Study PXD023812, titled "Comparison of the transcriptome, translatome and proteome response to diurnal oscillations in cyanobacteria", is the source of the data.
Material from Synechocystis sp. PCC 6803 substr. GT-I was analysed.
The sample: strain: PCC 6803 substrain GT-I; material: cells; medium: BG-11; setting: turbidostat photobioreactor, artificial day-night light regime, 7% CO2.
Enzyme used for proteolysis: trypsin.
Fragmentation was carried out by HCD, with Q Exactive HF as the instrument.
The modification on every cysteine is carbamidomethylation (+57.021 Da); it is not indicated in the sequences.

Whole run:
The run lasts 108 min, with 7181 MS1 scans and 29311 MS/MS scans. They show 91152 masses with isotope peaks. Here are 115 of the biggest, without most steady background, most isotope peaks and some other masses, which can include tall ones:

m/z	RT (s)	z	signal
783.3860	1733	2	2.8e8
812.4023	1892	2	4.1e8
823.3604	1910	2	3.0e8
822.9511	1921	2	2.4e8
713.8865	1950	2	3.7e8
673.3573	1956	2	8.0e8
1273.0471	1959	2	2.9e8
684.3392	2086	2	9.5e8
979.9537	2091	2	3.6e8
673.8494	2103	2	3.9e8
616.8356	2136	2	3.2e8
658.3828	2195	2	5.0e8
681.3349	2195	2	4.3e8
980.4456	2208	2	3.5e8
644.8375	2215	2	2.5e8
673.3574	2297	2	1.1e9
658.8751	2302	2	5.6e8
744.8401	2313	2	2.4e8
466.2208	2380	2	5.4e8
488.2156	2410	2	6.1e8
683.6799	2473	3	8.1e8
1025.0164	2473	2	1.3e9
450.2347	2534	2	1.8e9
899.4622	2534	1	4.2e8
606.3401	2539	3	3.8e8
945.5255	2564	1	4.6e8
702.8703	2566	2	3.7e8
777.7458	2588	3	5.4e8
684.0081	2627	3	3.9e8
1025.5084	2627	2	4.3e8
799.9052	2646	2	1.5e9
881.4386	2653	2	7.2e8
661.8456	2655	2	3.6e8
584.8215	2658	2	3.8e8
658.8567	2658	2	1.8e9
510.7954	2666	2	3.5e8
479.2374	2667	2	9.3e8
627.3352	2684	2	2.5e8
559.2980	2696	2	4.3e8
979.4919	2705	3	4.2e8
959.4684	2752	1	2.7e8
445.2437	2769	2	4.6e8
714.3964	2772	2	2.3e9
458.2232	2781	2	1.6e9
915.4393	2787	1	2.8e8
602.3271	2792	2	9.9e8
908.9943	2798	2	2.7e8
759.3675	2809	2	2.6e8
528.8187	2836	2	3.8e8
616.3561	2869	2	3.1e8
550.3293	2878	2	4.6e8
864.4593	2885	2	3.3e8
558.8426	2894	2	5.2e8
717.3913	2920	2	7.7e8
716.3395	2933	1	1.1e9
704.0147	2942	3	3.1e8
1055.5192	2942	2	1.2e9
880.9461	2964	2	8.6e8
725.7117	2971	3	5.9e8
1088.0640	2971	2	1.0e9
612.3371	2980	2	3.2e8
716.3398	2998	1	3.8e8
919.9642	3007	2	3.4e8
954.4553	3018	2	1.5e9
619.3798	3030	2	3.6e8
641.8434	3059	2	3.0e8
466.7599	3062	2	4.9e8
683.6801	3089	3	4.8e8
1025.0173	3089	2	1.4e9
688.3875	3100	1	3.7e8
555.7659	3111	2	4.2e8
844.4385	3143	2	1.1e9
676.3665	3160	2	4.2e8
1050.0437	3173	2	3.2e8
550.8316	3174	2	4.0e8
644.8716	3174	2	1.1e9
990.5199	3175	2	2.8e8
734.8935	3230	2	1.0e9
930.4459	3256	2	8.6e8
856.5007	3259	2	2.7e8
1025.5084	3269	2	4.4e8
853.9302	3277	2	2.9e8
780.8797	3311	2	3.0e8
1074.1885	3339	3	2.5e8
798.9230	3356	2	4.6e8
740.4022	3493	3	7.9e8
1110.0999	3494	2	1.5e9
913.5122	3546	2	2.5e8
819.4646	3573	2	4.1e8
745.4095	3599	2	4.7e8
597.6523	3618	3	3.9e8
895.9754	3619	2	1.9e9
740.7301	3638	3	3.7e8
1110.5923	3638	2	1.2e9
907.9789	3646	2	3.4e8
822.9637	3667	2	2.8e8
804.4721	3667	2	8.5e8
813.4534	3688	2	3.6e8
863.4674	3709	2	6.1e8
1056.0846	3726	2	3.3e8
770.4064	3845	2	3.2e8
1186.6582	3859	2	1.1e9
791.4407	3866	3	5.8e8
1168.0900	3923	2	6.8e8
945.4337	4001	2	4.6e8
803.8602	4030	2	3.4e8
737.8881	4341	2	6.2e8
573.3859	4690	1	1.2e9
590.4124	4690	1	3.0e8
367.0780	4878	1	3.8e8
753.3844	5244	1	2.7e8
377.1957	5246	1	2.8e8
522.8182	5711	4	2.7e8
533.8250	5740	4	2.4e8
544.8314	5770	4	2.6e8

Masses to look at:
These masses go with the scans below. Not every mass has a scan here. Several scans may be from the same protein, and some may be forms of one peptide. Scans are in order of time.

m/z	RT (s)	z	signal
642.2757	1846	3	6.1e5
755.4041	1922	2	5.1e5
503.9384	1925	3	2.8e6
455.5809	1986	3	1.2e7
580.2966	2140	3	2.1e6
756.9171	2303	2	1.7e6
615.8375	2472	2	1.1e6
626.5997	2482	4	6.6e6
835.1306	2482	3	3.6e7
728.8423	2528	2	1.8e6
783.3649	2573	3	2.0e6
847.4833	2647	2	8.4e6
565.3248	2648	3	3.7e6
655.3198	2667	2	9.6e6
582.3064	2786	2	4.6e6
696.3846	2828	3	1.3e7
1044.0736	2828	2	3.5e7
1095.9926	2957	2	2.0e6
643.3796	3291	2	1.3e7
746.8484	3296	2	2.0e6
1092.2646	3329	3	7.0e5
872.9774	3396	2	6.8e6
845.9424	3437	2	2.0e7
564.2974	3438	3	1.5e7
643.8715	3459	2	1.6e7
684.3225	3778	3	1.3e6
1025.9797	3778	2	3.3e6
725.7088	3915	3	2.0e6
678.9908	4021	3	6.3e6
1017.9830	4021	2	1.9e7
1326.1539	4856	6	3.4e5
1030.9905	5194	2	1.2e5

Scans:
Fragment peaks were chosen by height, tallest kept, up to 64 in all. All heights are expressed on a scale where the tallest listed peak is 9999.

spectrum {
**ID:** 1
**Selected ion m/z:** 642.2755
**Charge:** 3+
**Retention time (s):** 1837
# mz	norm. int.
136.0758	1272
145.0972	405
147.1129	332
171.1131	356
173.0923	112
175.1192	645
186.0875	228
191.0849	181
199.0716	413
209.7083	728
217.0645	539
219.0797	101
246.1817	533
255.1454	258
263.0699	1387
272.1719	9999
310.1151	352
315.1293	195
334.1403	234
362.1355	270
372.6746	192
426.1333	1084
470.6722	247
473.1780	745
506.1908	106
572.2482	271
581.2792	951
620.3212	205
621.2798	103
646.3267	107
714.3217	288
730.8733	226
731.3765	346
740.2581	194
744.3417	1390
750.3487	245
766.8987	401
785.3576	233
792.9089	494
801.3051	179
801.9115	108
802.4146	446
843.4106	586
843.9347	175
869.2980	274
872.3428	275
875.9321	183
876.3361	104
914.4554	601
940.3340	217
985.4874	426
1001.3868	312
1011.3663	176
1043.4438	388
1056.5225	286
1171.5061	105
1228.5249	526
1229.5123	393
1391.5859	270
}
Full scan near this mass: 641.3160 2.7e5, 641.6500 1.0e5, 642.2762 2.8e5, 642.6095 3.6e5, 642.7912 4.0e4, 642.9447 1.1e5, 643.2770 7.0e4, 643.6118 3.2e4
Leading candidate: M(ox)DYGQEEAAAVYGHDPR, 0.99
Matched peaks: 272.1719: y(2)+ | 744.3417: y(6)+ | 263.0699: b(2)+ | 136.0758: Y immonium | 426.1333: b(3)+ | 581.2792: y(5)+ | 473.1780: internal YGHD | 175.1192: y(1)+ | 914.4554: y(8)+ | 843.4106: y(7)+ | 985.4874: y(9)+ | 199.0716: b(2)-CH4SO+ | 171.1131: internal AV | 310.1151: internal GHD | 1056.5225: y(10)+ | 869.2980: b(7)+ | 362.1355: b(3)-CH4SO+ | 255.1454: y(2)-NH3+ | 750.3487: y(14)++ | 186.0875: internal GQ | 940.3340: b(8)+ | 315.1293: internal GQE | 740.2581: b(6)+ | 372.6746: y(6)++ | 1011.3663: b(9)+ | 876.3361: b(8)-CH4SO+

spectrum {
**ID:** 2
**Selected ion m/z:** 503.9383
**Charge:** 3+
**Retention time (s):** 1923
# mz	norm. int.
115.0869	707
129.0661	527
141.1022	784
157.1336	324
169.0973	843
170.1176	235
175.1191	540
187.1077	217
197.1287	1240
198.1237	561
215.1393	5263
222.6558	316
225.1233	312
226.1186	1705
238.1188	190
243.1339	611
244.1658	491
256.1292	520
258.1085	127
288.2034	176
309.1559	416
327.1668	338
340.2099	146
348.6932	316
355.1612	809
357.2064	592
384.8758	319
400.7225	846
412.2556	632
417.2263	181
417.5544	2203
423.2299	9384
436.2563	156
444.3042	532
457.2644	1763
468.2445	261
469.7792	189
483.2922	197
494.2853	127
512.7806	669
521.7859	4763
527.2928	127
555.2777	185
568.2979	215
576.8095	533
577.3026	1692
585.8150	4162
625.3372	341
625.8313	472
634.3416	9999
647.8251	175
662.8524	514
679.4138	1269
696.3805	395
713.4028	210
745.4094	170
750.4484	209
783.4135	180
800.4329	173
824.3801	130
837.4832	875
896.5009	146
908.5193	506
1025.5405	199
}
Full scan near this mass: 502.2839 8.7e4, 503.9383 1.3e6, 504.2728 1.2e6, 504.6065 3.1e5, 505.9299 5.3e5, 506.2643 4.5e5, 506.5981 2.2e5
Leading candidate: EIPQELSPGDRLR, 0.99
Matched peaks: 634.3416: y(11)++ | 423.2299: y(11)+++ | 215.1393: a(2)+ | 521.7859: y(9)++ | 585.8150: y(10)++ | 457.2644: y(8)++ | 226.1186: internal PQ | 577.3026: y(10)-NH3++ | 400.7225: y(7)++ | 355.1612: internal PQE | 512.7806: y(9)-H2O++ | 243.1339: b(2)+ | 357.2064: y(6)++ | 198.1237: internal PQ-CO | 175.1191: y(1)+ | 576.8095: y(10)-H2O++ | 444.3042: y(3)+ | 625.8313: y(11)-NH3++ | 696.3805: y(6)-NH3+ | 625.3372: y(11)-H2O++ | 222.6558: y(3)++ | 348.6932: y(6)-NH3++ | 225.1233: b(2)-H2O+ | 468.2445: b(4)+ | 713.4028: y(6)+ | 1025.5405: y(9)-NH3+ | 555.2777: internal PQELS | 783.4135: y(7)-NH3+ | 288.2034: y(2)+ | 800.4329: y(7)+ | 896.5009: y(8)-NH3+ | 258.1085: internal QE

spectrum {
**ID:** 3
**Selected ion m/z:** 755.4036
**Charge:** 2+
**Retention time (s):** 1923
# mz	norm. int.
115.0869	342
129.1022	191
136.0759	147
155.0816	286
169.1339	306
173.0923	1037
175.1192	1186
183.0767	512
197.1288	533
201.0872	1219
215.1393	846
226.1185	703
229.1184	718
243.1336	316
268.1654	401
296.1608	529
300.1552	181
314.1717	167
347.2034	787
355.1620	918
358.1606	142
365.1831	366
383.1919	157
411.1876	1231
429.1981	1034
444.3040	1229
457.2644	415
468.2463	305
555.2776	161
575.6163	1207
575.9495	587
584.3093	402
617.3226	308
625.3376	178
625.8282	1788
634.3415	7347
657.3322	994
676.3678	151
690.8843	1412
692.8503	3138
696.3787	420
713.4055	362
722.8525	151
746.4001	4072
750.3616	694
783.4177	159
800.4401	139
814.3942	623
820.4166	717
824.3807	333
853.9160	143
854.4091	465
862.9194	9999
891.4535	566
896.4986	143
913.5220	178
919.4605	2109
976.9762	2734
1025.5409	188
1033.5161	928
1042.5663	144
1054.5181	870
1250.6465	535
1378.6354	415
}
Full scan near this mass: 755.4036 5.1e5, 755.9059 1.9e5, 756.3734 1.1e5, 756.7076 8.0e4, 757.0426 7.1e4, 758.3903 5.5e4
The same neutral mass as scan 2, at another charge and at about the same time. The peaks in common include scan 2's b(2)+, b(4)+, y(1)+, y(3)+, y(6)+, y(7)+, y(8)++ and y(11)++.
Leading candidate: EIPQELSPGDRLR, 0.99
Matched peaks: 634.3415: y(11)++ | 746.4001: prec-H2O++ | 625.8282: y(11)-NH3++ | 690.8843: y(12)++ | 444.3040: y(3)+ | 175.1192: y(1)+ | 355.1620: internal PQE | 215.1393: a(2)+ | 1250.6465: y(11)-NH3+ | 696.3787: y(6)-NH3+ | 457.2644: y(8)++ | 713.4055: y(6)+ | 243.1336: b(2)+ | 468.2463: b(4)+ | 1025.5409: y(9)-NH3+ | 913.5220: y(8)+ | 625.3376: y(11)-H2O++ | 555.2776: internal PQELS | 783.4177: y(7)-NH3+ | 1042.5663: y(9)+ | 896.4986: y(8)-NH3+ | 800.4401: y(7)+

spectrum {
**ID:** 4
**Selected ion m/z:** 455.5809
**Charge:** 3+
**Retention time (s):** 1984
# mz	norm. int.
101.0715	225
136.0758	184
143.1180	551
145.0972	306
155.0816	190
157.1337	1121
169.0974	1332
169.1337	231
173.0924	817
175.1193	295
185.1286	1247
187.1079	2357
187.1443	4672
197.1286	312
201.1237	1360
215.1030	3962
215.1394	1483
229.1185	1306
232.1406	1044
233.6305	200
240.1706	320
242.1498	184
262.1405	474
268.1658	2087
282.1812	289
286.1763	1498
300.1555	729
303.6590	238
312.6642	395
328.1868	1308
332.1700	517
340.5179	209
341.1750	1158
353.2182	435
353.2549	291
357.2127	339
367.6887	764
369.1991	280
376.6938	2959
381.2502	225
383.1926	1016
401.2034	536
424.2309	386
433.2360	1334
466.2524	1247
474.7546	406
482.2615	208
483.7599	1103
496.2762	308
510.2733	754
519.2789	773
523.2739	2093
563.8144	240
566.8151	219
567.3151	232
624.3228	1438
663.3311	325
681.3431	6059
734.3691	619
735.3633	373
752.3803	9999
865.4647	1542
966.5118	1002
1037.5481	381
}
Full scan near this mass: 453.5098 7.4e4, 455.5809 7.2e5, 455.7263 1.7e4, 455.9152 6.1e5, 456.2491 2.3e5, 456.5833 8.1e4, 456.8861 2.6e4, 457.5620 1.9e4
Leading candidate: VDLATIAGTGPHGR, 0.99
Matched peaks: 752.3803: y(8)+ | 681.3431: y(7)+ | 187.1443: internal TI-CO | 215.1030: b(2)+ | 376.6938: y(8)++ | 187.1079: a(2)+ | 523.2739: y(5)+ | 268.1658: internal LAT-H2O | 865.4647: y(9)+ | 286.1763: internal LAT | 215.1394: internal TI | 624.3228: y(6)+ | 201.1237: internal DL-CO | 433.2360: y(9)++ | 328.1868: b(3)+ | 229.1185: internal DL | 466.2524: y(4)+ | 185.1286: internal LA | 341.1750: y(7)++ | 157.1337: internal LA-CO | 483.7599: y(10)++ | 232.1406: y(2)+ | 966.5118: y(10)+ | 173.0924: internal AT | 519.2789: y(11)++ | 367.6887: y(8)-H2O++ | 510.2733: y(11)-H2O++ | 300.1555: internal DLA | 734.3691: y(8)-H2O+ | 401.2034: internal DLAT | 332.1700: y(7)-H2O++ | 262.1405: y(5)++ | 474.7546: y(10)-H2O++ | 312.6642: y(6)++ | 424.2309: y(9)-H2O++ | 1037.5481: y(11)+ | 357.2127: internal ATIA | 663.3311: y(7)-H2O+ | 197.1286: internal TI-H2O | 145.0972: internal AT-CO | 175.1193: y(1)+ | 369.1991: y(3)+ | 303.6590: y(6)-H2O++ | 567.3151: y(12)-H2O++ M+1 | 566.8151: y(12)-H2O++ | 482.2615: b(5)-H2O+ | 233.6305: y(4)++ | 155.0816: internal GP | 242.1498: internal IAG

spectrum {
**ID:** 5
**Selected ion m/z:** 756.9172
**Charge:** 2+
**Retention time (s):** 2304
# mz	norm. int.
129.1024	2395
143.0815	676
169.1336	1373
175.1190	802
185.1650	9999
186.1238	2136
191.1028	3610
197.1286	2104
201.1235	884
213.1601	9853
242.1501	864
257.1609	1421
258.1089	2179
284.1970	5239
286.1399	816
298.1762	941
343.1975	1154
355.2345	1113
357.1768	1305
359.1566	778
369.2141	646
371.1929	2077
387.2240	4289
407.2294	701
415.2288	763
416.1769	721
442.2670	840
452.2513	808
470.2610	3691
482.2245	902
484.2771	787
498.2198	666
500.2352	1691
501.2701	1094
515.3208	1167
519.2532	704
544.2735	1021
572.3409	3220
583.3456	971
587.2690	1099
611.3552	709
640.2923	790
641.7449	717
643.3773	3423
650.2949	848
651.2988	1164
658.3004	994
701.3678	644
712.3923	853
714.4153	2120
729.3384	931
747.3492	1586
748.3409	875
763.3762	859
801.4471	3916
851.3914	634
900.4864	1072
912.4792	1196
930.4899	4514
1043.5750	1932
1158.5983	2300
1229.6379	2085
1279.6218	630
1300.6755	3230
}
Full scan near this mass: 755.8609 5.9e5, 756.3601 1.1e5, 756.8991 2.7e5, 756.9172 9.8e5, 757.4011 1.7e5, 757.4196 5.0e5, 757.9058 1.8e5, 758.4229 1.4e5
Leading candidate: IVAADIESAAGKPVTA, 0.99
Matched peaks: 185.1650: a(2)+ | 213.1601: b(2)+ | 284.1970: b(3)+ | 930.4899: y(10)+ | 387.2240: y(4)+ | 801.4471: y(9)+ | 470.2610: b(5)+ | 191.1028: y(2)+ | 643.3773: y(7)+ | 1300.6755: y(14)+ | 572.3409: y(6)+ | 1158.5983: y(12)+ | 258.1089: internal AAD | 186.1238: internal GK | 714.4153: y(8)+ | 197.1286: internal PV | 1229.6379: y(13)+ | 371.1929: internal AADI | 1043.5750: y(11)+ | 257.1609: internal AGK | 169.1336: internal PV-CO | 357.1768: internal VAAD | 912.4792: y(10)-H2O+ | 515.3208: y(5)+ | 355.2345: b(4)+ | 583.3456: b(6)+ | 298.1762: internal PVT | 201.1235: internal VT | 242.1501: internal VAA | 712.3923: b(7)+ | 442.2670: a(5)+ | 452.2513: b(5)-H2O+ | 359.1566: internal ESAA | 143.0815: internal AA | 369.2141: y(4)-H2O+

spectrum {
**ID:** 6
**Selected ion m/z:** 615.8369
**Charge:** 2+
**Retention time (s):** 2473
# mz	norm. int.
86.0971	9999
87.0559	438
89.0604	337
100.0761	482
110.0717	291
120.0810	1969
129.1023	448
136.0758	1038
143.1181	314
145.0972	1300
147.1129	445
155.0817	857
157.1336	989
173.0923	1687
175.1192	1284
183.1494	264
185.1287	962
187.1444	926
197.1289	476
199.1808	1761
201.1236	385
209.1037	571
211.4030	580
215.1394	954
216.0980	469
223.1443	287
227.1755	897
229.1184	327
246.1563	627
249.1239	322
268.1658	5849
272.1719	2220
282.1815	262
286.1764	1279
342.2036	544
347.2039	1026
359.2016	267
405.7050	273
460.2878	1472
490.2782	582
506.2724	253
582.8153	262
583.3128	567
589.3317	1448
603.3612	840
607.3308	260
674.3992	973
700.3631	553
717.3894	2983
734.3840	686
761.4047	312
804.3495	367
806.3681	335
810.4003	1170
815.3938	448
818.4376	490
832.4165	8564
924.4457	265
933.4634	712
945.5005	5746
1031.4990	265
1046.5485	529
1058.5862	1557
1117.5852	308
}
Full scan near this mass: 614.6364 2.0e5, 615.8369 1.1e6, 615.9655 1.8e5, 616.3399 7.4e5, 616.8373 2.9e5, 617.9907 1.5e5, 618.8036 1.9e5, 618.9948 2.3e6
Leading candidate: ATLLDQELTAR, 0.99
Matched peaks: 86.0971: L/I immonium | 832.4165: y(7)+ | 268.1658: b(3)-H2O+ | 945.5005: y(8)+ | 717.3894: y(6)+ | 199.1808: internal LL-CO | 173.0923: b(2)+ | 1058.5862: y(9)+ | 460.2878: y(4)+ | 589.3317: y(5)+ | 145.0972: a(2)+ | 175.1192: y(1)+ | 286.1764: b(3)+ | 347.2039: y(3)+ | 215.1394: internal TL | 187.1444: internal TL-CO | 227.1755: internal LL | 155.0817: b(2)-H2O+ | 246.1563: y(2)+ | 700.3631: y(6)-NH3+ | 342.2036: internal LLD | 197.1289: internal TL-H2O | 815.3938: y(7)-NH3+ | 201.1236: internal LD-CO | 229.1184: internal LD | 359.2016: y(6)++ | 607.3308: prec-NH3++

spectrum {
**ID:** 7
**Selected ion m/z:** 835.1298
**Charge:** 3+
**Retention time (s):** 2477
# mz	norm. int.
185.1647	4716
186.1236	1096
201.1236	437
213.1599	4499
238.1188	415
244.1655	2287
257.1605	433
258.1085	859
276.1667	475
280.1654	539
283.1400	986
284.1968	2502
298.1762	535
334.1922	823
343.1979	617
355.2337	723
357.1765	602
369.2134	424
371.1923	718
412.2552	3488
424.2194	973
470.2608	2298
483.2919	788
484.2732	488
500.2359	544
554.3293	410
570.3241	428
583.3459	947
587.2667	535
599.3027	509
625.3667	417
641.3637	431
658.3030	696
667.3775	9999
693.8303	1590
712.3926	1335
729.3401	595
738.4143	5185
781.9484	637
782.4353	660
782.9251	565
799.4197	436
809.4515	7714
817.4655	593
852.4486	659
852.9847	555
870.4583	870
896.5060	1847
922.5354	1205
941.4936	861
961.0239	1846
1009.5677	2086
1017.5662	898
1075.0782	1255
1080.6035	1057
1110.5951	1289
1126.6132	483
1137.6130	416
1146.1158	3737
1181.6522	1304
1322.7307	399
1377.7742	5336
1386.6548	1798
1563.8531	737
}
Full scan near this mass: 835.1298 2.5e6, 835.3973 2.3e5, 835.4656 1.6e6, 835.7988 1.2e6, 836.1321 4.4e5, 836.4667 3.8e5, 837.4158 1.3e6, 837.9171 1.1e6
Relative to scan 5, this peptide measures about 990.55 Da heavier. Shared peaks include that scan's b(2)+, b(3)+, b(4)+, b(5)+, b(6)+ and b(7)+. Moved by the same mass: that scan's y(2)+ to 1181.6522 (y(13)+ here), y(4)+ to 1377.7742 (y(15)+ here).
Leading candidate: IVAADIESAAGKPVTASIAAPSAPAPK, 0.99
Matched peaks: 667.3775: y(7)+ | 809.4515: y(9)+ | 1377.7742: y(15)+ | 738.4143: y(8)+ | 185.1647: a(2)+ | 213.1599: b(2)+ | 1146.1158: y(25)++ | 412.2552: y(4)+ | 284.1968: b(3)+ | 470.2608: b(5)+ | 244.1655: y(2)+ | 1009.5677: y(11)+ | 896.5060: y(20)++ | 961.0239: y(21)++ | 712.3926: b(7)+ | 1181.6522: y(13)+ | 1110.5951: y(24)++ | 1075.0782: y(23)++ | 922.5354: y(10)+ | 186.1236: internal GK | 1080.6035: y(12)+ | 424.2194: internal PSAPA | 583.3459: b(6)+ | 1017.5662: y(22)++ | 870.4583: b(9)+ | 941.4936: b(10)+ | 258.1085: internal AAD | 334.1922: y(7)++ | 483.2919: y(5)+ | 355.2337: b(4)+ | 371.1923: internal AADI | 852.4486: b(9)-H2O+ | 781.9484: y(17)++ | 343.1979: internal ASIA | 357.1765: internal VAAD | 817.4655: y(18)++ | 852.9847: y(19)++ | 298.1762: y(3)-NH3+ | 1126.6132: b(12)+ | 201.1236: internal VT | 799.4197: b(8)+ | 257.1605: internal AGK | 570.3241: y(6)+ | 369.2134: internal PVTA | 1322.7307: b(14)+

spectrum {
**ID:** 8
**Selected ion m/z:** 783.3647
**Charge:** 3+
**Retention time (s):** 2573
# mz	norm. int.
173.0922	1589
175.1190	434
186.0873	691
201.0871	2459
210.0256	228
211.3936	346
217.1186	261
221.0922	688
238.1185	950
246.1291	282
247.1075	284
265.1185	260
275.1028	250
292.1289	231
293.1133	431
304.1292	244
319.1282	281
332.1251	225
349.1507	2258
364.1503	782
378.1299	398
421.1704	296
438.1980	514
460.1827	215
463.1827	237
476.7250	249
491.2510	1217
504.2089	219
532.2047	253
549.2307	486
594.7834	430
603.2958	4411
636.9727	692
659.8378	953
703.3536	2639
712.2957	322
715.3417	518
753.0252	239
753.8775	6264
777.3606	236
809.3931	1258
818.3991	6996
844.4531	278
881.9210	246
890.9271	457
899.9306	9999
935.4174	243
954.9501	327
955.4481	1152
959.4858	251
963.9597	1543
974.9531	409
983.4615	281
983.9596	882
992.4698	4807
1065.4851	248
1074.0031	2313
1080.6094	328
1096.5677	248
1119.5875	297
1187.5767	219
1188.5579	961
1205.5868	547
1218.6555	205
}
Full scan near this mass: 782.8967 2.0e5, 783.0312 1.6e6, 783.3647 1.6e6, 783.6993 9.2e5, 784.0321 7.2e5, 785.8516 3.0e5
Leading candidate: AEYGQYETSIPGVFAAGDCRR picked at isotope +1, 0.99
Matched peaks: 899.9306: y(16)++ | 818.3991: y(15)++ | 753.8775: y(14)++ | 992.4698: y(18)++ | 603.2958: y(11)++ | 703.3536: y(13)++ | 201.0871: b(2)+ | 1074.0031: y(19)++ | 349.1507: internal YGQ | 173.0922: a(2)+ | 963.9597: y(17)++ | 809.3931: y(15)-H2O++ | 491.2510: y(3)+ | 955.4481: y(17)-NH3++ | 1188.5579: y(11)-NH3+ | 659.8378: y(12)++ | 983.9596: y(18)-NH3++ | 364.1503: b(3)+ | 186.0873: internal GQ | 221.0922: internal YG | 1205.5868: y(11)+ | 549.2307: b(5)+ | 890.9271: y(16)-H2O++ | 175.1190: y(1)+ | 293.1133: internal EY | 594.7834: y(11)-NH3++ | 954.9501: y(17)-H2O++ | 712.2957: b(6)+ | 421.1704: b(4)+ | 246.1291: y(3)++ | 983.4615: y(18)-H2O++ | 265.1185: internal EY-CO | 532.2047: b(5)-NH3+ | 275.1028: internal EY-H2O | 476.7250: y(8)++ | 1065.4851: y(19)-NH3++ | 935.4174: y(8)-NH3+ | 777.3606: prec-NH3+++ | 292.1289: internal QY | 1187.5767: y(11)-H2O+

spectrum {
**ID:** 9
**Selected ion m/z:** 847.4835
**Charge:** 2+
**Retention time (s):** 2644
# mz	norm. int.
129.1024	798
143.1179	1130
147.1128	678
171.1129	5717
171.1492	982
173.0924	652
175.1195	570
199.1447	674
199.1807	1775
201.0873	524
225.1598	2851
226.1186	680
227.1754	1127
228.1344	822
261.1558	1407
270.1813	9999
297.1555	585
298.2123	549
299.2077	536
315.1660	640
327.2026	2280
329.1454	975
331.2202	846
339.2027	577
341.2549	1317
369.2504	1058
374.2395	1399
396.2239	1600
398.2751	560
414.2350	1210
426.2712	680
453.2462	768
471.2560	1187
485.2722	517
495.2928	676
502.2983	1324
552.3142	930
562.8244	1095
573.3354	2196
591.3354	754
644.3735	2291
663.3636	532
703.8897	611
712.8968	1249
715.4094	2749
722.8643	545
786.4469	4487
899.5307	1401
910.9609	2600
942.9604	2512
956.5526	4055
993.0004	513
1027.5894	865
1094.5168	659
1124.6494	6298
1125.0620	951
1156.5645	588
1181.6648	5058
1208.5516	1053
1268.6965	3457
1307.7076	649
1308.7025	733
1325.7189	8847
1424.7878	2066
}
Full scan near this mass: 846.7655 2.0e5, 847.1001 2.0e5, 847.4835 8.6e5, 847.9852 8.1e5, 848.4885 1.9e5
Leading candidate: VAVVGSGPAGLAAAAQLNK, 0.99
Matched peaks: 270.1813: b(3)+ | 1325.7189: y(15)+ | 1124.6494: y(12)+ | 171.1129: b(2)+ | 1181.6648: y(13)+ | 786.4469: y(8)+ | 956.5526: y(10)+ | 1268.6965: y(14)+ | 715.4094: y(7)+ | 644.3735: y(6)+ | 327.2026: internal AVVG | 573.3354: y(5)+ | 1424.7878: y(16)+ | 261.1558: y(2)+ | 899.5307: y(9)+ | 374.2395: y(3)+ | 502.2983: y(4)+ | 341.2549: a(4)+ | 712.8968: y(16)++ | 143.1179: a(2)+ | 562.8244: y(12)++ | 369.2504: b(4)+ | 171.1492: internal VV-CO | 552.3142: b(7)-H2O+ | 1027.5894: y(11)+ | 228.1344: internal LN | 129.1024: y(1)-H2O+ | 591.3354: y(13)++ | 1308.7025: y(15)-NH3+ | 226.1186: internal GPA | 426.2712: b(5)+ | 147.1128: y(1)+ | 495.2928: b(6)-H2O+ | 199.1447: internal VV | 1307.7076: y(15)-H2O+ | 703.8897: y(16)-H2O++ | 339.2027: internal PAGL | 398.2751: a(5)+ | 663.3636: y(15)++ | 485.2722: y(4)-NH3+

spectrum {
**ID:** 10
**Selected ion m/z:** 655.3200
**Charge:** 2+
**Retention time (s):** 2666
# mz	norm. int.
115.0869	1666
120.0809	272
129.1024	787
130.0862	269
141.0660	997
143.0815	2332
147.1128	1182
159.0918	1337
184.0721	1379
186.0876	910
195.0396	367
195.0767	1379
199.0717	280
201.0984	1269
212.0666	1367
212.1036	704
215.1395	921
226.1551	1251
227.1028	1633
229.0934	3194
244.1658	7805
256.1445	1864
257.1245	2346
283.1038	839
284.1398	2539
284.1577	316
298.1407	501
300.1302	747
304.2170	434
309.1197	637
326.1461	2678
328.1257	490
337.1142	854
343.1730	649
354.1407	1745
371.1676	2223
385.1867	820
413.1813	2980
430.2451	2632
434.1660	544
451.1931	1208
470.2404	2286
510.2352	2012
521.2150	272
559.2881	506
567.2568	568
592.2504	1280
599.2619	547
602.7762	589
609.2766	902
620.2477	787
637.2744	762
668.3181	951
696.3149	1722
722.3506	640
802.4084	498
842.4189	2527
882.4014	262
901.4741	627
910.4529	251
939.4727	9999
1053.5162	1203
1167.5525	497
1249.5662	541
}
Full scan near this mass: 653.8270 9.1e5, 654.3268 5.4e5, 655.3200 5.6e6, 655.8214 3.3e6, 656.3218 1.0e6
Leading candidate: AANNPWPEWPK, 0.99
Matched peaks: 939.4727: y(7)+ | 244.1658: y(2)+ | 229.0934: internal NN | 413.1813: internal WPE | 326.1461: internal NNP | 430.2451: y(3)+ | 284.1398: internal PW | 842.4189: y(6)+ | 257.1245: b(3)+ | 143.0815: b(2)+ | 470.2404: y(7)++ | 371.1676: b(4)+ | 510.2352: internal PWPE | 256.1445: internal PW-CO | 354.1407: b(4)-NH3+ | 696.3149: internal PWPEW | 115.0869: a(2)+ | 227.1028: internal PE | 159.0918: W immonium | 201.0984: internal NN-CO | 226.1551: y(2)-H2O+ | 451.1931: b(5)-NH3+ | 1053.5162: y(8)+ | 147.1128: y(1)+ | 186.0876: internal AN | 129.1024: y(1)-H2O+ | 637.2744: b(6)-NH3+ | 300.1302: internal ANN | 212.1036: internal NP | 343.1730: a(4)+ | 599.2619: internal WPEW | 559.2881: y(4)+ | 1167.5525: y(9)+ | 130.0862: y(1)-NH3+

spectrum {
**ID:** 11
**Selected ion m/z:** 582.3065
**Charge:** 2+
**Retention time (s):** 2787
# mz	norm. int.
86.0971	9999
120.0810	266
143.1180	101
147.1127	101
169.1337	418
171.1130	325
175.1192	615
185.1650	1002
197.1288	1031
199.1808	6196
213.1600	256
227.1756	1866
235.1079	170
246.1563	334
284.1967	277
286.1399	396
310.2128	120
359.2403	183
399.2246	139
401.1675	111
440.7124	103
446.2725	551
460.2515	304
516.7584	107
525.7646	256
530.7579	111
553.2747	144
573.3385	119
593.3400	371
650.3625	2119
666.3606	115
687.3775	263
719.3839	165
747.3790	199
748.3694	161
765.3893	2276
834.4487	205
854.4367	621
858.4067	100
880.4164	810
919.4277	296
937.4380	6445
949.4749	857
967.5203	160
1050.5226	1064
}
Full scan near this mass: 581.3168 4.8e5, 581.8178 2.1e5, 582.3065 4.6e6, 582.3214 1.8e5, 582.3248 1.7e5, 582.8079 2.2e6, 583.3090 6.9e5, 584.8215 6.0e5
Leading candidate: ILGDN(deam)GFSIAR, 0.99
Matched peaks: 86.0971: L/I immonium | 937.4380: y(9)+ | 199.1808: a(2)+ | 765.3893: y(7)+ | 650.3625: y(6)+ | 227.1756: b(2)+ | 1050.5226: y(10)+ | 880.4164: y(8)+ | 175.1192: y(1)+ | 446.2725: y(4)+ | 286.1399: internal LGD | 593.3400: y(5)+ | 246.1563: y(2)+ | 171.1130: internal LG | 919.4277: y(9)-H2O+ | 284.1967: b(3)+ | 120.0810: F immonium | 525.7646: y(10)++ | 747.3790: y(7)-H2O+ | 359.2403: y(3)+ | 235.1079: internal FS | 748.3694: y(7)-NH3+ | 399.2246: b(4)+ | 401.1675: internal LGDN(deam) | 516.7584: y(10)-H2O++ | 440.7124: y(8)++ | 143.1180: internal LG-CO

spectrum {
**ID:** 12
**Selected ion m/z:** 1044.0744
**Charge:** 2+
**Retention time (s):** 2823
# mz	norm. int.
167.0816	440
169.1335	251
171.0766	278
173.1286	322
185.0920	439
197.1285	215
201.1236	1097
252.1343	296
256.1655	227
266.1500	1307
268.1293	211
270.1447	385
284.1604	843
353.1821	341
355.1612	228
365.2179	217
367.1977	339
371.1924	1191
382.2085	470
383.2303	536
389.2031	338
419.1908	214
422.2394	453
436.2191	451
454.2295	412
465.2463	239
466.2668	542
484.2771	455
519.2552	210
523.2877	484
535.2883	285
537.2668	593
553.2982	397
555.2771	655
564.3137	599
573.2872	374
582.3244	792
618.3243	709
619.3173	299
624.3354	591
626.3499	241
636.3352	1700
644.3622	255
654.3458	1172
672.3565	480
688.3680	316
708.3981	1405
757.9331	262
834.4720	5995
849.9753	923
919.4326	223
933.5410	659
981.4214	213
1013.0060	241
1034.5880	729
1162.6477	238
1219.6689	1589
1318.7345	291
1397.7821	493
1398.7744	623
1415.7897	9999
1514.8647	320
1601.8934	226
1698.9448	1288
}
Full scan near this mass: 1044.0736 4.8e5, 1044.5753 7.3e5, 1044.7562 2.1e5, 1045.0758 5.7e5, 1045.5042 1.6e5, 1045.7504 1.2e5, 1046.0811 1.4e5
Leading candidate: VTSTPSVPVGQTVPLTTFQK, 0.99
Matched peaks: 1415.7897: y(13)+ | 834.4720: y(7)+ | 1219.6689: y(11)+ | 708.3981: y(13)++ | 266.1500: internal PSV-H2O | 1698.9448: y(16)+ | 371.1924: b(4)-H2O+ | 654.3458: b(7)-H2O+ | 201.1236: b(2)+ | 849.9753: y(16)++ | 284.1604: internal PSV | 582.3244: internal PVGQTV | 1034.5880: y(9)+ | 933.5410: y(8)+ | 555.2771: b(6)-H2O+ | 1398.7744: y(13)-NH3+ | 624.3354: y(5)+ | 383.2303: internal SVPV | 1397.7821: y(13)-H2O+ | 523.2877: y(4)+ | 672.3565: b(7)+ | 382.2085: internal PVGQ | 422.2394: y(3)+ | 167.0816: internal PS-H2O | 185.0920: internal PS | 270.1447: b(3)-H2O+ | 573.2872: b(6)+ | 389.2031: b(4)+ | 173.1286: a(2)+ | 1514.8647: y(14)+ | 688.3680: internal PLTTFQ | 1318.7345: y(12)+ | 757.9331: y(14)++ | 644.3622: a(7)+ | 169.1335: internal VP-CO | 1162.6477: y(10)+ | 1601.8934: y(15)+ | 197.1285: internal VP

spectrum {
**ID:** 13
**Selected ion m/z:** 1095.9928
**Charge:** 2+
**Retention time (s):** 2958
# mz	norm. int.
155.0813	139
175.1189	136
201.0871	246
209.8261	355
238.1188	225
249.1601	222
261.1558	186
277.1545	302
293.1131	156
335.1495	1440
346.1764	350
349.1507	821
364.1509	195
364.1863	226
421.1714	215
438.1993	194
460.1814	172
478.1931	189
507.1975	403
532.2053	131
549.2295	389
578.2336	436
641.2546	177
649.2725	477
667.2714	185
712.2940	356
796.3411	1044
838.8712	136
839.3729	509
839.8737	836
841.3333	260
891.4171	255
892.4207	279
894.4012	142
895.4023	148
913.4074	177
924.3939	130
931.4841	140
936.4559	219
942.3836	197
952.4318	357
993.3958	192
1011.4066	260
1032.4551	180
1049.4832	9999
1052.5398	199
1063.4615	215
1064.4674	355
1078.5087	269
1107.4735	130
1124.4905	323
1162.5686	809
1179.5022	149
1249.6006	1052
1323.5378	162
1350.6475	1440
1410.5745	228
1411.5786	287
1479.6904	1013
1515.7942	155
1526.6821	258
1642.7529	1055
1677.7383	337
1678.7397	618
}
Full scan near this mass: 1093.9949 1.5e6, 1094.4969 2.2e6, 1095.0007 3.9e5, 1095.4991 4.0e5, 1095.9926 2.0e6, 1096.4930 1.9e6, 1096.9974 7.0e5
Leading candidate: AEYGQYETSIPGVFAAGDCR, 0.99
Matched peaks: 1049.4832: y(10)+ | 335.1495: y(2)+ | 1350.6475: y(13)+ | 1642.7529: y(15)+ | 1249.6006: y(12)+ | 796.3411: y(7)+ | 1479.6904: y(14)+ | 349.1507: internal YGQ | 1162.5686: y(11)+ | 649.2725: y(6)+ | 578.2336: y(5)+ | 507.1975: y(4)+ | 549.2295: b(5)+ | 952.4318: y(9)+ | 712.2940: b(6)+ | 1124.4905: b(10)-H2O+ | 841.3333: b(7)+ | 1011.4066: b(9)-H2O+ | 201.0871: b(2)+ | 421.1714: b(4)+ | 942.3836: b(8)+ | 364.1509: b(3)+ | 478.1931: internal EYGQ | 1032.4551: y(10)-NH3+ | 293.1131: internal EY | 895.4023: y(8)+ | 155.0813: internal PG | 175.1189: y(1)+ | 532.2053: b(5)-NH3+

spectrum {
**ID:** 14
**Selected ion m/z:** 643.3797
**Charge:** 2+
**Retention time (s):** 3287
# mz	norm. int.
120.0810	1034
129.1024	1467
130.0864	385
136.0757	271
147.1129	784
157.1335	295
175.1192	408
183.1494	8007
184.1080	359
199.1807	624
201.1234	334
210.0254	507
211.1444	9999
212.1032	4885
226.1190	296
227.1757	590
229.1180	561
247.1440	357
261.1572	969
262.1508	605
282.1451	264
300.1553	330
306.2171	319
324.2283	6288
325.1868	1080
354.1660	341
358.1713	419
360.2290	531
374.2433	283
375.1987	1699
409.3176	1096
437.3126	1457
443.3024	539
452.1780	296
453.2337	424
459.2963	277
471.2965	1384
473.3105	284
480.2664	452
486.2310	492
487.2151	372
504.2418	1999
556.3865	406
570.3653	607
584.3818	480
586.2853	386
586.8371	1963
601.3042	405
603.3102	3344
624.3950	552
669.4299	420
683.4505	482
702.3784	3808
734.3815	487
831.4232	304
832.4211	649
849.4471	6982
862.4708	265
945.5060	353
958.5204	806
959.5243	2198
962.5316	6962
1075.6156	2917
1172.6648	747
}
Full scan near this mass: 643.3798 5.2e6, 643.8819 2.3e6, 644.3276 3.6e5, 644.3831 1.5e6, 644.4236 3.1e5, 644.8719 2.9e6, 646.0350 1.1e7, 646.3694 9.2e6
Leading candidate: LPILFVVENNK, 0.99
Matched peaks: 211.1444: b(2)+ | 183.1494: a(2)+ | 849.4471: y(7)+ | 962.5316: y(8)+ | 324.2283: b(3)+ | 702.3784: y(6)+ | 603.3102: y(5)+ | 1075.6156: y(9)+ | 504.2418: y(4)+ | 586.8371: y(10)++ | 375.1987: y(3)+ | 129.1024: y(1)-H2O+ | 437.3126: b(4)+ | 471.2965: internal PILF | 409.3176: a(4)+ | 120.0810: F immonium | 261.1572: y(2)+ | 147.1129: y(1)+ | 1172.6648: y(10)+ | 832.4211: y(7)-NH3+ | 199.1807: internal IL-CO | 570.3653: internal PILFV | 227.1757: internal IL | 229.1180: internal VE | 360.2290: internal LFV | 486.2310: y(4)-H2O+ | 683.4505: b(6)+ | 584.3818: b(5)+ | 669.4299: internal PILFVV | 358.1713: y(3)-NH3+ | 556.3865: a(5)+ | 586.2853: y(5)-NH3+ | 130.0864: y(1)-NH3+ | 487.2151: y(4)-NH3+ | 247.1440: internal FV | 945.5060: y(8)-NH3+ | 201.1234: internal VE-CO | 306.2171: b(3)-H2O+ | 473.3105: internal ILFV | 374.2433: internal ILF | 459.2963: internal LFVV

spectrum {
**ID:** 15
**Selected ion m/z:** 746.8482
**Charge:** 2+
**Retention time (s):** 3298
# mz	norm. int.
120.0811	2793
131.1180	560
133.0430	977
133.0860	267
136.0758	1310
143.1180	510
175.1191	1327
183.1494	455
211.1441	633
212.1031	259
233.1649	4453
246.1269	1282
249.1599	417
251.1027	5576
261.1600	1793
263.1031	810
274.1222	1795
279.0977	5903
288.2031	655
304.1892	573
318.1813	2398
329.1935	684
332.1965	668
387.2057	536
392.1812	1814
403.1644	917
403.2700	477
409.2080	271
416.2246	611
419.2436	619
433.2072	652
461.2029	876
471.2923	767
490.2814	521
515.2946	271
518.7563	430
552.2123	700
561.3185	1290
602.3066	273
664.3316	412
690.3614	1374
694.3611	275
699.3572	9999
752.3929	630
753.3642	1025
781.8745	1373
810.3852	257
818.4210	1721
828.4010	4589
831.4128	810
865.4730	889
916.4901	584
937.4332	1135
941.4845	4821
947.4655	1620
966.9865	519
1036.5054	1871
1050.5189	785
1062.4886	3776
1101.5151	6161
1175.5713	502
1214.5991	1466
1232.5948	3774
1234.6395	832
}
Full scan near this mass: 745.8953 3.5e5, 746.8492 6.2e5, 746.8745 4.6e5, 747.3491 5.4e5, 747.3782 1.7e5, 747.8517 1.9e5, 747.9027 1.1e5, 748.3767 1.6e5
Leading candidate: DYLCLEPWSGPR, 0.99
Matched peaks: 699.3572: y(6)+ | 1101.5151: y(9)+ | 279.0977: b(2)+ | 251.1027: a(2)+ | 941.4845: y(8)+ | 828.4010: y(7)+ | 392.1812: b(3)+ | 274.1222: internal LC | 1214.5991: y(10)+ | 175.1191: y(1)+ | 136.0758: Y immonium | 246.1269: internal LC-CO | 133.0430: C(cam) immonium | 403.1644: internal CLE | 552.2123: b(4)+ | 329.1935: y(3)+ | 416.2246: y(4)+ | 387.2057: internal LCL | 602.3066: y(5)+ | 810.3852: y(7)-H2O+
Probable second peptide in the scan: LFGLDEQEAAMLR (2+), giving 261.1600: b(2)+ | 288.2031: y(2)+ | 318.1813: b(3)+ | 419.2436: y(3)+ | 490.2814: y(4)+ | 561.3185: y(5)+ | 690.3614: y(6)+ | 818.4210: y(7)+ | 947.4655: y(8)+ | 1062.4886: y(9)+ | 1175.5713: y(10)+ | 1232.5948: y(11)+

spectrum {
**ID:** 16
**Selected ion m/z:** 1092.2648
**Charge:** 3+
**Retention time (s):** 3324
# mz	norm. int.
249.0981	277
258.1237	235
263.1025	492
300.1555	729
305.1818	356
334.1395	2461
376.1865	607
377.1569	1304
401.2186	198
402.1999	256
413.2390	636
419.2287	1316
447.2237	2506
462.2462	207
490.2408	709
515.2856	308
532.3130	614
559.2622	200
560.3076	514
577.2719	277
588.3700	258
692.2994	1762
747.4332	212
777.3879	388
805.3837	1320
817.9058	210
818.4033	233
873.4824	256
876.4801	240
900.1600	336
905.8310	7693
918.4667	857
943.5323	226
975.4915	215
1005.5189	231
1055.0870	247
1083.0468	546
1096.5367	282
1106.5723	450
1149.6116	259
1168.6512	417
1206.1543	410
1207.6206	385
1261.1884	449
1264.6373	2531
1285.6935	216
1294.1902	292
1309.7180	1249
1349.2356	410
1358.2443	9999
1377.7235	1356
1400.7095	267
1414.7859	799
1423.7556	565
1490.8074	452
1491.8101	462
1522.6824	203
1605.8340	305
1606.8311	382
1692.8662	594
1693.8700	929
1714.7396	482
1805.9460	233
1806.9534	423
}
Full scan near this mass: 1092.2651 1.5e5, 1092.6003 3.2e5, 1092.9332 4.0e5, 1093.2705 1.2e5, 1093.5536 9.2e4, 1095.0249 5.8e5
Leading candidate: FDAILPPGQGGILAVGASRPQVVANEEGLIGTK, 0.90
Matched peaks: 1358.2443: y(28)++ | 447.2237: b(4)+ | 334.1395: b(3)+ | 419.2287: a(4)+ | 1309.7180: y(27)++ | 1414.7859: y(29)++ | 300.1555: internal DAI | 413.2390: internal DAIL | 532.3130: a(5)+ | 560.3076: b(5)+ | 263.1025: b(2)+ | 1261.1884: y(26)++ | 1168.6512: y(24)++ | 1349.2356: y(28)-H2O++ | 1206.1543: b(25)-H2O++ | 305.1818: y(3)+ | 588.3700: y(6)+ | 1055.0870: y(21)++

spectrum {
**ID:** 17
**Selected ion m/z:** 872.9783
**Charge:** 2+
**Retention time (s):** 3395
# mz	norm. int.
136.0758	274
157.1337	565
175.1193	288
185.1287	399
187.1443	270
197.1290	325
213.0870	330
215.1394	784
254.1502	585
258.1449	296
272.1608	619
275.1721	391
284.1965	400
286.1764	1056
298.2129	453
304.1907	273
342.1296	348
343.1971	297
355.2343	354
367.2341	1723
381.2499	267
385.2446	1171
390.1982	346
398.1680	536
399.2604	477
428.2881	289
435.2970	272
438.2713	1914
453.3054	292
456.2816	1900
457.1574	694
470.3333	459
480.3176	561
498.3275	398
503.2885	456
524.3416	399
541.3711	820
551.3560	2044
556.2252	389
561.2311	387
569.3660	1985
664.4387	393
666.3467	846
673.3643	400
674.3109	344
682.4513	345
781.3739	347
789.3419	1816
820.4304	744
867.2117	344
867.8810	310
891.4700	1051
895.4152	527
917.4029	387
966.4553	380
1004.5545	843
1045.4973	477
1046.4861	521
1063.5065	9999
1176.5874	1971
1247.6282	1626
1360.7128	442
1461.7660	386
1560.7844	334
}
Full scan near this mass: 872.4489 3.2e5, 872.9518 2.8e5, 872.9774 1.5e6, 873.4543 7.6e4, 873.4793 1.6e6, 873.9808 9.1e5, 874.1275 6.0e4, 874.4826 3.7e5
Leading candidate: LGITLAIPANDYLDQK, 0.99
Matched peaks: 1063.5065: y(9)+ | 551.3560: b(6)-H2O+ | 569.3660: b(6)+ | 1176.5874: y(10)+ | 367.2341: b(4)-H2O+ | 1247.6282: y(11)+ | 385.2446: b(4)+ | 286.1764: internal TLA | 666.3467: y(5)+ | 541.3711: a(6)+ | 215.1394: internal IT | 272.1608: internal GIT | 254.1502: internal GIT-H2O | 157.1337: internal LA-CO | 480.3176: b(5)-H2O+ | 398.1680: internal PAND | 895.4152: y(7)+ | 1046.4861: y(9)-NH3+ | 399.2604: internal ITLA | 1045.4973: y(9)-H2O+ | 470.3333: a(5)+ | 503.2885: y(4)+ | 298.2129: internal LAI | 1360.7128: y(12)+ | 284.1965: b(3)+ | 185.1287: internal LA | 498.3275: b(5)+ | 664.4387: b(7)-H2O+ | 275.1721: y(2)+ | 561.2311: internal PANDY | 1461.7660: y(13)+ | 966.4553: y(8)+ | 781.3739: y(6)+ | 390.1982: y(3)+ | 682.4513: b(7)+ | 674.3109: internal PANDYL | 197.1290: internal IT-H2O | 258.1449: y(2)-NH3+ | 136.0758: Y immonium | 187.1443: internal IT-CO

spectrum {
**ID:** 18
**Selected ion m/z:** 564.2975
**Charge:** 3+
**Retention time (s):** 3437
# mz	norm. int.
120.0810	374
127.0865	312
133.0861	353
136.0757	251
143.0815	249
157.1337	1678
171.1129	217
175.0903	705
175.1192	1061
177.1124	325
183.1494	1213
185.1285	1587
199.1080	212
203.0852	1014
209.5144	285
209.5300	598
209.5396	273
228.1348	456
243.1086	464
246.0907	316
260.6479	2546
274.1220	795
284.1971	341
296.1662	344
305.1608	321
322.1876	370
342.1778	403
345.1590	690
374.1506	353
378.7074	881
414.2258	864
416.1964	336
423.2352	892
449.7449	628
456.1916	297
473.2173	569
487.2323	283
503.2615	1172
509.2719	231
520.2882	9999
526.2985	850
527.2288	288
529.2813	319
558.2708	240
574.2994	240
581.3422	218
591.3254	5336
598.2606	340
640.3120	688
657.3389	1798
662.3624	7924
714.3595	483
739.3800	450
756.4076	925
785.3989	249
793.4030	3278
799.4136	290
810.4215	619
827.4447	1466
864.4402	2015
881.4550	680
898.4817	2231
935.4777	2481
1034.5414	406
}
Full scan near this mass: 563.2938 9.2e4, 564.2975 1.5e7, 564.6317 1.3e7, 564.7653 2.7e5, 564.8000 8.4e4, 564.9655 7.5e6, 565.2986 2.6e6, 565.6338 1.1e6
Leading candidate: ALVQNMVAAMAAPTFR, 0.99
Matched peaks: 520.2882: y(4)+ | 662.3624: y(6)+ | 591.3254: y(5)+ | 793.4030: y(7)+ | 260.6479: y(4)++ | 935.4777: y(9)+ | 898.4817: b(9)+ | 864.4402: y(8)+ | 657.3389: b(6)+ | 157.1337: a(2)+ | 185.1285: b(2)+ | 827.4447: b(8)+ | 503.2615: y(4)-NH3+ | 175.1192: y(1)+ | 203.0852: internal AM | 756.4076: b(7)+ | 423.2352: y(3)+ | 526.2985: b(5)+ | 274.1220: internal AAM | 175.0903: internal AM-CO | 345.1590: internal NMV | 640.3120: y(12)++ | 881.4550: b(9)-NH3+ | 810.4215: y(15)++ | 473.2173: internal VQNM | 243.1086: internal QN | 228.1348: internal VQ | 739.3800: b(7)-NH3+ | 1034.5414: y(10)+ | 342.1778: internal VQN | 120.0810: F immonium | 322.1876: y(2)+ | 374.1506: internal QNM | 296.1662: y(5)++ | 284.1971: b(3)+ | 416.1964: internal NMVA | 305.1608: y(2)-NH3+ | 246.0907: internal NM | 143.0815: internal AA | 574.2994: y(5)-NH3+ | 509.2719: b(5)-NH3+ | 171.1129: internal VA | 199.1080: internal PT

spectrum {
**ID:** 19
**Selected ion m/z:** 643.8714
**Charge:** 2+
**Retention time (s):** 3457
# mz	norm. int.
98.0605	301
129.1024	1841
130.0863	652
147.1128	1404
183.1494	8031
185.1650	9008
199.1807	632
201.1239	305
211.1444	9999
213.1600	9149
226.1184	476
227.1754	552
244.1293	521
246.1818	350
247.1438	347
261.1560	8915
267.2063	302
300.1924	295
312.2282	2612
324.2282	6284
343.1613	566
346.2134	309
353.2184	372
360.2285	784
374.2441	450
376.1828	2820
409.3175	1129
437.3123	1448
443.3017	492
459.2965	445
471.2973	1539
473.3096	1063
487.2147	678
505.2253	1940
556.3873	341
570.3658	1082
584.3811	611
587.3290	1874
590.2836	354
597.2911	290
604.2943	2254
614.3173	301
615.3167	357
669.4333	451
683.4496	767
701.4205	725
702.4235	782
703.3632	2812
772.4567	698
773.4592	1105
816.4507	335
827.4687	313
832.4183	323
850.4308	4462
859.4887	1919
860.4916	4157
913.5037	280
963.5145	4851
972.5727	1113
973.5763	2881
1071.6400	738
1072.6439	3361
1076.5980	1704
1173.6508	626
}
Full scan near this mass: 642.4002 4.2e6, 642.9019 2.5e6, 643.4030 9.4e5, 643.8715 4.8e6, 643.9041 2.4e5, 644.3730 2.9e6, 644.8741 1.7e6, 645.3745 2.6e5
Relative to scan 14, this peptide measures about 0.98 Da heavier. Shared peaks include scan 14's b(2)+, b(3)+, b(4)+, b(5)+, b(6)+, y(1)+ and y(2)+. Shifted by that mass: that scan's y(3)+ to 376.1828, y(4)+ to 505.2253, y(5)+ to 604.2943, y(6)+ to 703.3632, y(7)+ to 850.4308.
Leading candidate: LPILFVVEN(deam)NK, 0.98
Matched peaks: 211.1444: b(2)+ | 261.1560: y(2)+ | 183.1494: a(2)+ | 324.2282: b(3)+ | 963.5145: y(8)+ | 850.4308: y(7)+ | 376.1828: y(3)+ | 703.3632: y(6)+ | 604.2943: y(5)+ | 505.2253: y(4)+ | 587.3290: y(10)++ | 129.1024: y(1)-H2O+ | 1076.5980: y(9)+ | 471.2973: internal PILF | 437.3123: b(4)+ | 147.1128: y(1)+ | 409.3175: a(4)+ | 570.3658: internal PILFV | 473.3096: internal ILFV | 360.2285: internal LFV | 683.4496: b(6)+ | 487.2147: y(4)-H2O+ | 130.0863: y(1)-NH3+ | 199.1807: internal IL-CO | 1173.6508: y(10)+ | 584.3811: b(5)+ | 227.1754: internal IL | 244.1293: y(2)-NH3+ | 669.4333: internal PILFVV | 374.2441: internal ILF | 459.2965: internal LFVV | 247.1438: internal FV | 556.3873: a(5)+ | 832.4183: y(7)-H2O+ | 346.2134: internal FVV

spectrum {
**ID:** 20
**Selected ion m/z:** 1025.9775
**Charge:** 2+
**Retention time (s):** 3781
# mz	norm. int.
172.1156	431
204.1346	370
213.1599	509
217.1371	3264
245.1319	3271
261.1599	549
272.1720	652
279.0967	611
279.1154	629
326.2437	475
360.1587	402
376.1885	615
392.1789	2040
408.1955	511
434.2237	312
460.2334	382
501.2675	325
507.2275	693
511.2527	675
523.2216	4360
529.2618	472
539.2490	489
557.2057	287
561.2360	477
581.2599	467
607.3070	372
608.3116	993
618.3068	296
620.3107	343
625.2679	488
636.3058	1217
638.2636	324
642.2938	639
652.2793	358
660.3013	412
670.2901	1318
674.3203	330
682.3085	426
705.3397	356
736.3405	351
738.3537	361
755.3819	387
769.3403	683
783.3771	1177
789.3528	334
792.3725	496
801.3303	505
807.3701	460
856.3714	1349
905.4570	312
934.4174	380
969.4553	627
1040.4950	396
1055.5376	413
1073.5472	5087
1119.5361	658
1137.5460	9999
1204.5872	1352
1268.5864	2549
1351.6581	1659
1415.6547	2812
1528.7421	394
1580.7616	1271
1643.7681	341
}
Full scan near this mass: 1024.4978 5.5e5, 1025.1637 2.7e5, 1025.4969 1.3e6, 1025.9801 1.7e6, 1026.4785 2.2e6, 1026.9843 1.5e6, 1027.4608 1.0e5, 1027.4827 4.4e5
Leading candidate: MIYDIFMPALSSTM(ox)TEGK, 0.99
Matched peaks: 1137.5460: y(11)+ | 1073.5472: y(11)-CH4SO+ | 523.2216: b(4)+ | 245.1319: b(2)+ | 217.1371: a(2)+ | 1415.6547: y(13)+ | 1268.5864: y(12)+ | 392.1789: internal IYD | 1351.6581: y(13)-CH4SO+ | 1204.5872: y(12)-CH4SO+ | 856.3714: y(8)+ | 636.3058: b(5)+ | 783.3771: b(6)+ | 608.3116: a(5)+ | 507.2275: internal DIFM | 769.3403: y(7)+ | 1119.5361: y(11)-H2O+ | 279.1154: internal FM | 969.4553: y(9)+ | 376.1885: internal DIF | 279.0967: internal YD | 261.1599: internal IF | 408.1955: b(3)+ | 792.3725: y(8)-CH4SO+ | 539.2490: internal YDIF | 581.2599: y(5)+ | 682.3085: y(6)+ | 1040.4950: y(10)+ | 1528.7421: y(14)+ | 755.3819: a(6)+ | 204.1346: y(2)+ | 705.3397: y(7)-CH4SO+ | 1643.7681: y(15)+ | 434.2237: y(4)+ | 905.4570: y(9)-CH4SO+ | 618.3068: y(6)-CH4SO+

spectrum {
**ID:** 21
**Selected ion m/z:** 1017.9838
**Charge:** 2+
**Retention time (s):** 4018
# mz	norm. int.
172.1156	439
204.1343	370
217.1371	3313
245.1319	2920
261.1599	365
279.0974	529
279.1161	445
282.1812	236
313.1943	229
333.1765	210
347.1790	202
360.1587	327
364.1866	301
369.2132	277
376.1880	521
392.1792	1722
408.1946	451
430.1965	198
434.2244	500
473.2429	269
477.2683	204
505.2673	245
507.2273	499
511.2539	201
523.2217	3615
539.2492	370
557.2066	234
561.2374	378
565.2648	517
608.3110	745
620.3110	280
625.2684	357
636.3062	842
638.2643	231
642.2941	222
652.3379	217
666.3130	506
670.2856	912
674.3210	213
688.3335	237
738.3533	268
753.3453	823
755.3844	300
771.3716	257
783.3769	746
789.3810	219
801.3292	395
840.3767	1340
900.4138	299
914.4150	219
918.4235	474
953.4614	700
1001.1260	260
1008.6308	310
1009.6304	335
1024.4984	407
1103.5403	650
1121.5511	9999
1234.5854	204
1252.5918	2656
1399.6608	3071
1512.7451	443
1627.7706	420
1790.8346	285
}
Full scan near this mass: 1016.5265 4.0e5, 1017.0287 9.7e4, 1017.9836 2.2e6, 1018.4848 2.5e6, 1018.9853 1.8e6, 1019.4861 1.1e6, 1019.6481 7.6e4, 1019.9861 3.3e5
Against scan 20, this peptide measures about 15.99 Da lighter. Shared peaks include scan 20's b(2)+, b(3)+, b(4)+, b(5)+, b(6)+, y(2)+ and y(4)+. Moved by the same mass: that scan's y(5)+ to 565.2648, y(6)+ to 666.3130, y(7)+ to 753.3453, y(8)+ to 840.3767, y(9)+ to 953.4614.
Leading candidate: MIYDIFMPALSSTMTEGK, 0.99
Matched peaks: 1121.5511: y(11)+ | 523.2217: b(4)+ | 217.1371: a(2)+ | 1399.6608: y(13)+ | 245.1319: b(2)+ | 1252.5918: y(12)+ | 392.1792: internal IYD | 840.3767: y(8)+ | 636.3062: b(5)+ | 753.3453: y(7)+ | 783.3769: b(6)+ | 608.3110: a(5)+ | 953.4614: y(9)+ | 1103.5403: y(11)-H2O+ | 279.0974: internal YD | 376.1880: internal DIF | 565.2648: y(5)+ | 666.3130: y(6)+ | 434.2244: y(4)+ | 507.2273: internal DIFM | 408.1946: b(3)+ | 279.1161: internal FM | 1512.7451: y(14)+ | 1627.7706: y(15)+ | 1024.4984: y(10)+ | 204.1343: y(2)+ | 539.2492: internal YDIF | 261.1599: internal IF | 755.3844: a(6)+ | 1790.8346: y(16)+ | 369.2132: internal PALS | 505.2673: internal IYDI | 282.1812: internal PAL | 914.4150: b(7)+ | 333.1765: y(3)+ | 1234.5854: y(12)-H2O+

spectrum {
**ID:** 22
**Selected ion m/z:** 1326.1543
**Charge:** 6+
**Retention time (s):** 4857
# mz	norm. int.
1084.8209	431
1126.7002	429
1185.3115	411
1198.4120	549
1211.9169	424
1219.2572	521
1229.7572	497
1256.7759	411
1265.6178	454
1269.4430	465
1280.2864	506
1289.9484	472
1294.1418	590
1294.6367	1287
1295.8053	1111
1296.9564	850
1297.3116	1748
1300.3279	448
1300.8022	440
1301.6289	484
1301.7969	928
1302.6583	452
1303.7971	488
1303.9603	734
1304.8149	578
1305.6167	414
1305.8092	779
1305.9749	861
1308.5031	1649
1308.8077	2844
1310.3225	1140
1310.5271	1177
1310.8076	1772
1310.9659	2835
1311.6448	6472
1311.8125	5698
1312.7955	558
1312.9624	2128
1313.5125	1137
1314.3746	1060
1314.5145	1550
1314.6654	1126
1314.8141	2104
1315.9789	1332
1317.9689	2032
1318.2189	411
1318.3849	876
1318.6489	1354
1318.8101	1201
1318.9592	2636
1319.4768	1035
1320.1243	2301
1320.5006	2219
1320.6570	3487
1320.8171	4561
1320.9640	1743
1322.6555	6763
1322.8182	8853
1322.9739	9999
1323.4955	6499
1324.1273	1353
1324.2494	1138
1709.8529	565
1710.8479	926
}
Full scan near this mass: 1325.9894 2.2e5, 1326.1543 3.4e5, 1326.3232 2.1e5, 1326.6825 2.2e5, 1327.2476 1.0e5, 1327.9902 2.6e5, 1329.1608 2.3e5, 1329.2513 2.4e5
Leading candidate: no confident match

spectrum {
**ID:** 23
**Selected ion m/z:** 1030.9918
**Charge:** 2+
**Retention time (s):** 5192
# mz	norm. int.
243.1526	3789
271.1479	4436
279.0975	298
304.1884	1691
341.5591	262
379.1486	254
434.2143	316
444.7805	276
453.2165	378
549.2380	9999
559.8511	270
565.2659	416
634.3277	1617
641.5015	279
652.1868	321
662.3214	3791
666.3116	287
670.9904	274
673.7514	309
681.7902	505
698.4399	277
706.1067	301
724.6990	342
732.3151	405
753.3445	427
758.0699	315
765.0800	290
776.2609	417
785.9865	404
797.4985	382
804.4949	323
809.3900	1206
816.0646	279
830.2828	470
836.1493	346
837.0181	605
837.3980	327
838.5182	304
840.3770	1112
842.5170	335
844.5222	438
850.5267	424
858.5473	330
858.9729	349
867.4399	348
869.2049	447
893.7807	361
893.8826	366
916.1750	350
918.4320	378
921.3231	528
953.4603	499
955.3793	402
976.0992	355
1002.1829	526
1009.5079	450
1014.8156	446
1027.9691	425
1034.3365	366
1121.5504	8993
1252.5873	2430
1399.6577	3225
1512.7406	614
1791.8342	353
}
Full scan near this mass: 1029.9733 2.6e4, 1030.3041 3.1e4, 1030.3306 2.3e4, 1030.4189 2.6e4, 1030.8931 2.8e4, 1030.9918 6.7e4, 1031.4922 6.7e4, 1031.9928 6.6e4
Relative to scan 21, this peptide measures about 26.02 Da heavier. Recurring here: that scan's y(6)+, y(7)+, y(8)+, y(9)+, y(11)+, y(12)+, y(13)+ and y(14)+. Shifted by that mass: that scan's b(2)+ to 271.1479, b(3)+ to 434.2143, b(4)+ to 549.2380, b(5)+ to 662.3214, b(6)+ to 809.3900.
Leading candidate: (+26)-MIYDIFMPALSSTMTEGK, 0.90
Matched peaks: 549.2380: b(4)+ | 1121.5504: y(11)+ | 271.1479: b(2)+ | 662.3214: b(5)+ | 243.1526: a(2)+ | 1399.6577: y(13)+ | 1252.5873: y(12)+ | 634.3277: a(5)+ | 809.3900: b(6)+ | 840.3770: y(8)+ | 1512.7406: y(14)+ | 953.4603: y(9)+ | 753.3445: y(7)+ | 565.2659: y(5)+ | 434.2143: b(3)+ | 279.0975: internal YD | 666.3116: y(6)+

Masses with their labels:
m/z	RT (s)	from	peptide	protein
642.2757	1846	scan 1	M(ox)DYGQEEAAAVYGHDPR	gltD
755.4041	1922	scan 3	EIPQELSPGDRLR	gltD
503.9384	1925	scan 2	EIPQELSPGDRLR	gltD
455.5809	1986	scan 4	VDLATIAGTGPHGR	odhB
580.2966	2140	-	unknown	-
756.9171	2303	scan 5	IVAADIESAAGKPVTA	odhB
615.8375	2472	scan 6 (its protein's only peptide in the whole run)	ATLLDQELTAR	preA (rests on one peptide)
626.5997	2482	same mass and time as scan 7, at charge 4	IVAADIESAAGKPVTASIAAPSAPAPK	odhB
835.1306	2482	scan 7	IVAADIESAAGKPVTASIAAPSAPAPK	odhB
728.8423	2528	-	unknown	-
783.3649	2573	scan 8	AEYGQYETSIPGVFAAGDCRR picked at isotope +1	gltD
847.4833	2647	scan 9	VAVVGSGPAGLAAAAQLNK	gltD
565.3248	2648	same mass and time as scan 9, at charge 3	VAVVGSGPAGLAAAAQLNK	gltD
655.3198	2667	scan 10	AANNPWPEWPK	gltD
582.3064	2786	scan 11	ILGDN(deam)GFSIAR	chlM
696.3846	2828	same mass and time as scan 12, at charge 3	VTSTPSVPVGQTVPLTTFQK	odhB
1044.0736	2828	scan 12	VTSTPSVPVGQTVPLTTFQK	odhB
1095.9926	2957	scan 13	AEYGQYETSIPGVFAAGDCR	gltD
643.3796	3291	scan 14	LPILFVVENNK	pdhA
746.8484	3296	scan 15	DYLCLEPWSGPR	Slr1438 protein (P73504)
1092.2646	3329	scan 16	FDAILPPGQGGILAVGASRPQVVANEEGLIGTK	odhB
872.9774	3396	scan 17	LGITLAIPANDYLDQK	Slr1438 protein (P73504)
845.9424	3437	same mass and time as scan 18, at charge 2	ALVQNMVAAMAAPTFR	odhB
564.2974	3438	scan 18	ALVQNMVAAMAAPTFR	odhB
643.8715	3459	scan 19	LPILFVVEN(deam)NK	pdhA
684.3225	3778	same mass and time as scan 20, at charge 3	MIYDIFMPALSSTM(ox)TEGK	odhB
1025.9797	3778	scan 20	MIYDIFMPALSSTM(ox)TEGK	odhB
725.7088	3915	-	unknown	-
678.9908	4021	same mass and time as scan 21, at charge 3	MIYDIFMPALSSTMTEGK	odhB
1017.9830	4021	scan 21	MIYDIFMPALSSTMTEGK	odhB
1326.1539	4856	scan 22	unknown	-
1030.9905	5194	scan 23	(+26)-MIYDIFMPALSSTMTEGK	odhB

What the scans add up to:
- Scans 1, 2, 3, 8, 9, 10 and 13: 6 peptides of NADH-glutamate synthase small subunit (gltD, P72762). These scans cover residues 13-25, 155-173, 333-343, 347-363 and 444-464 of its 494 residues.
- Scans 4, 5, 7, 12, 16, 18, 20, 21 and 23: 7 peptides of Dihydrolipoamide acetyltransferase component of pyruvate dehydrogenase complex (odhB, P74510). These scans cover residues 1-18, 153-193, 202-237 and 362-394 of its 433 residues.
- Scans 15 and 17: 2 peptides of Slr1438 protein (slr1438, P73504). These scans cover residues 173-188 and 249-260 of its 289 residues.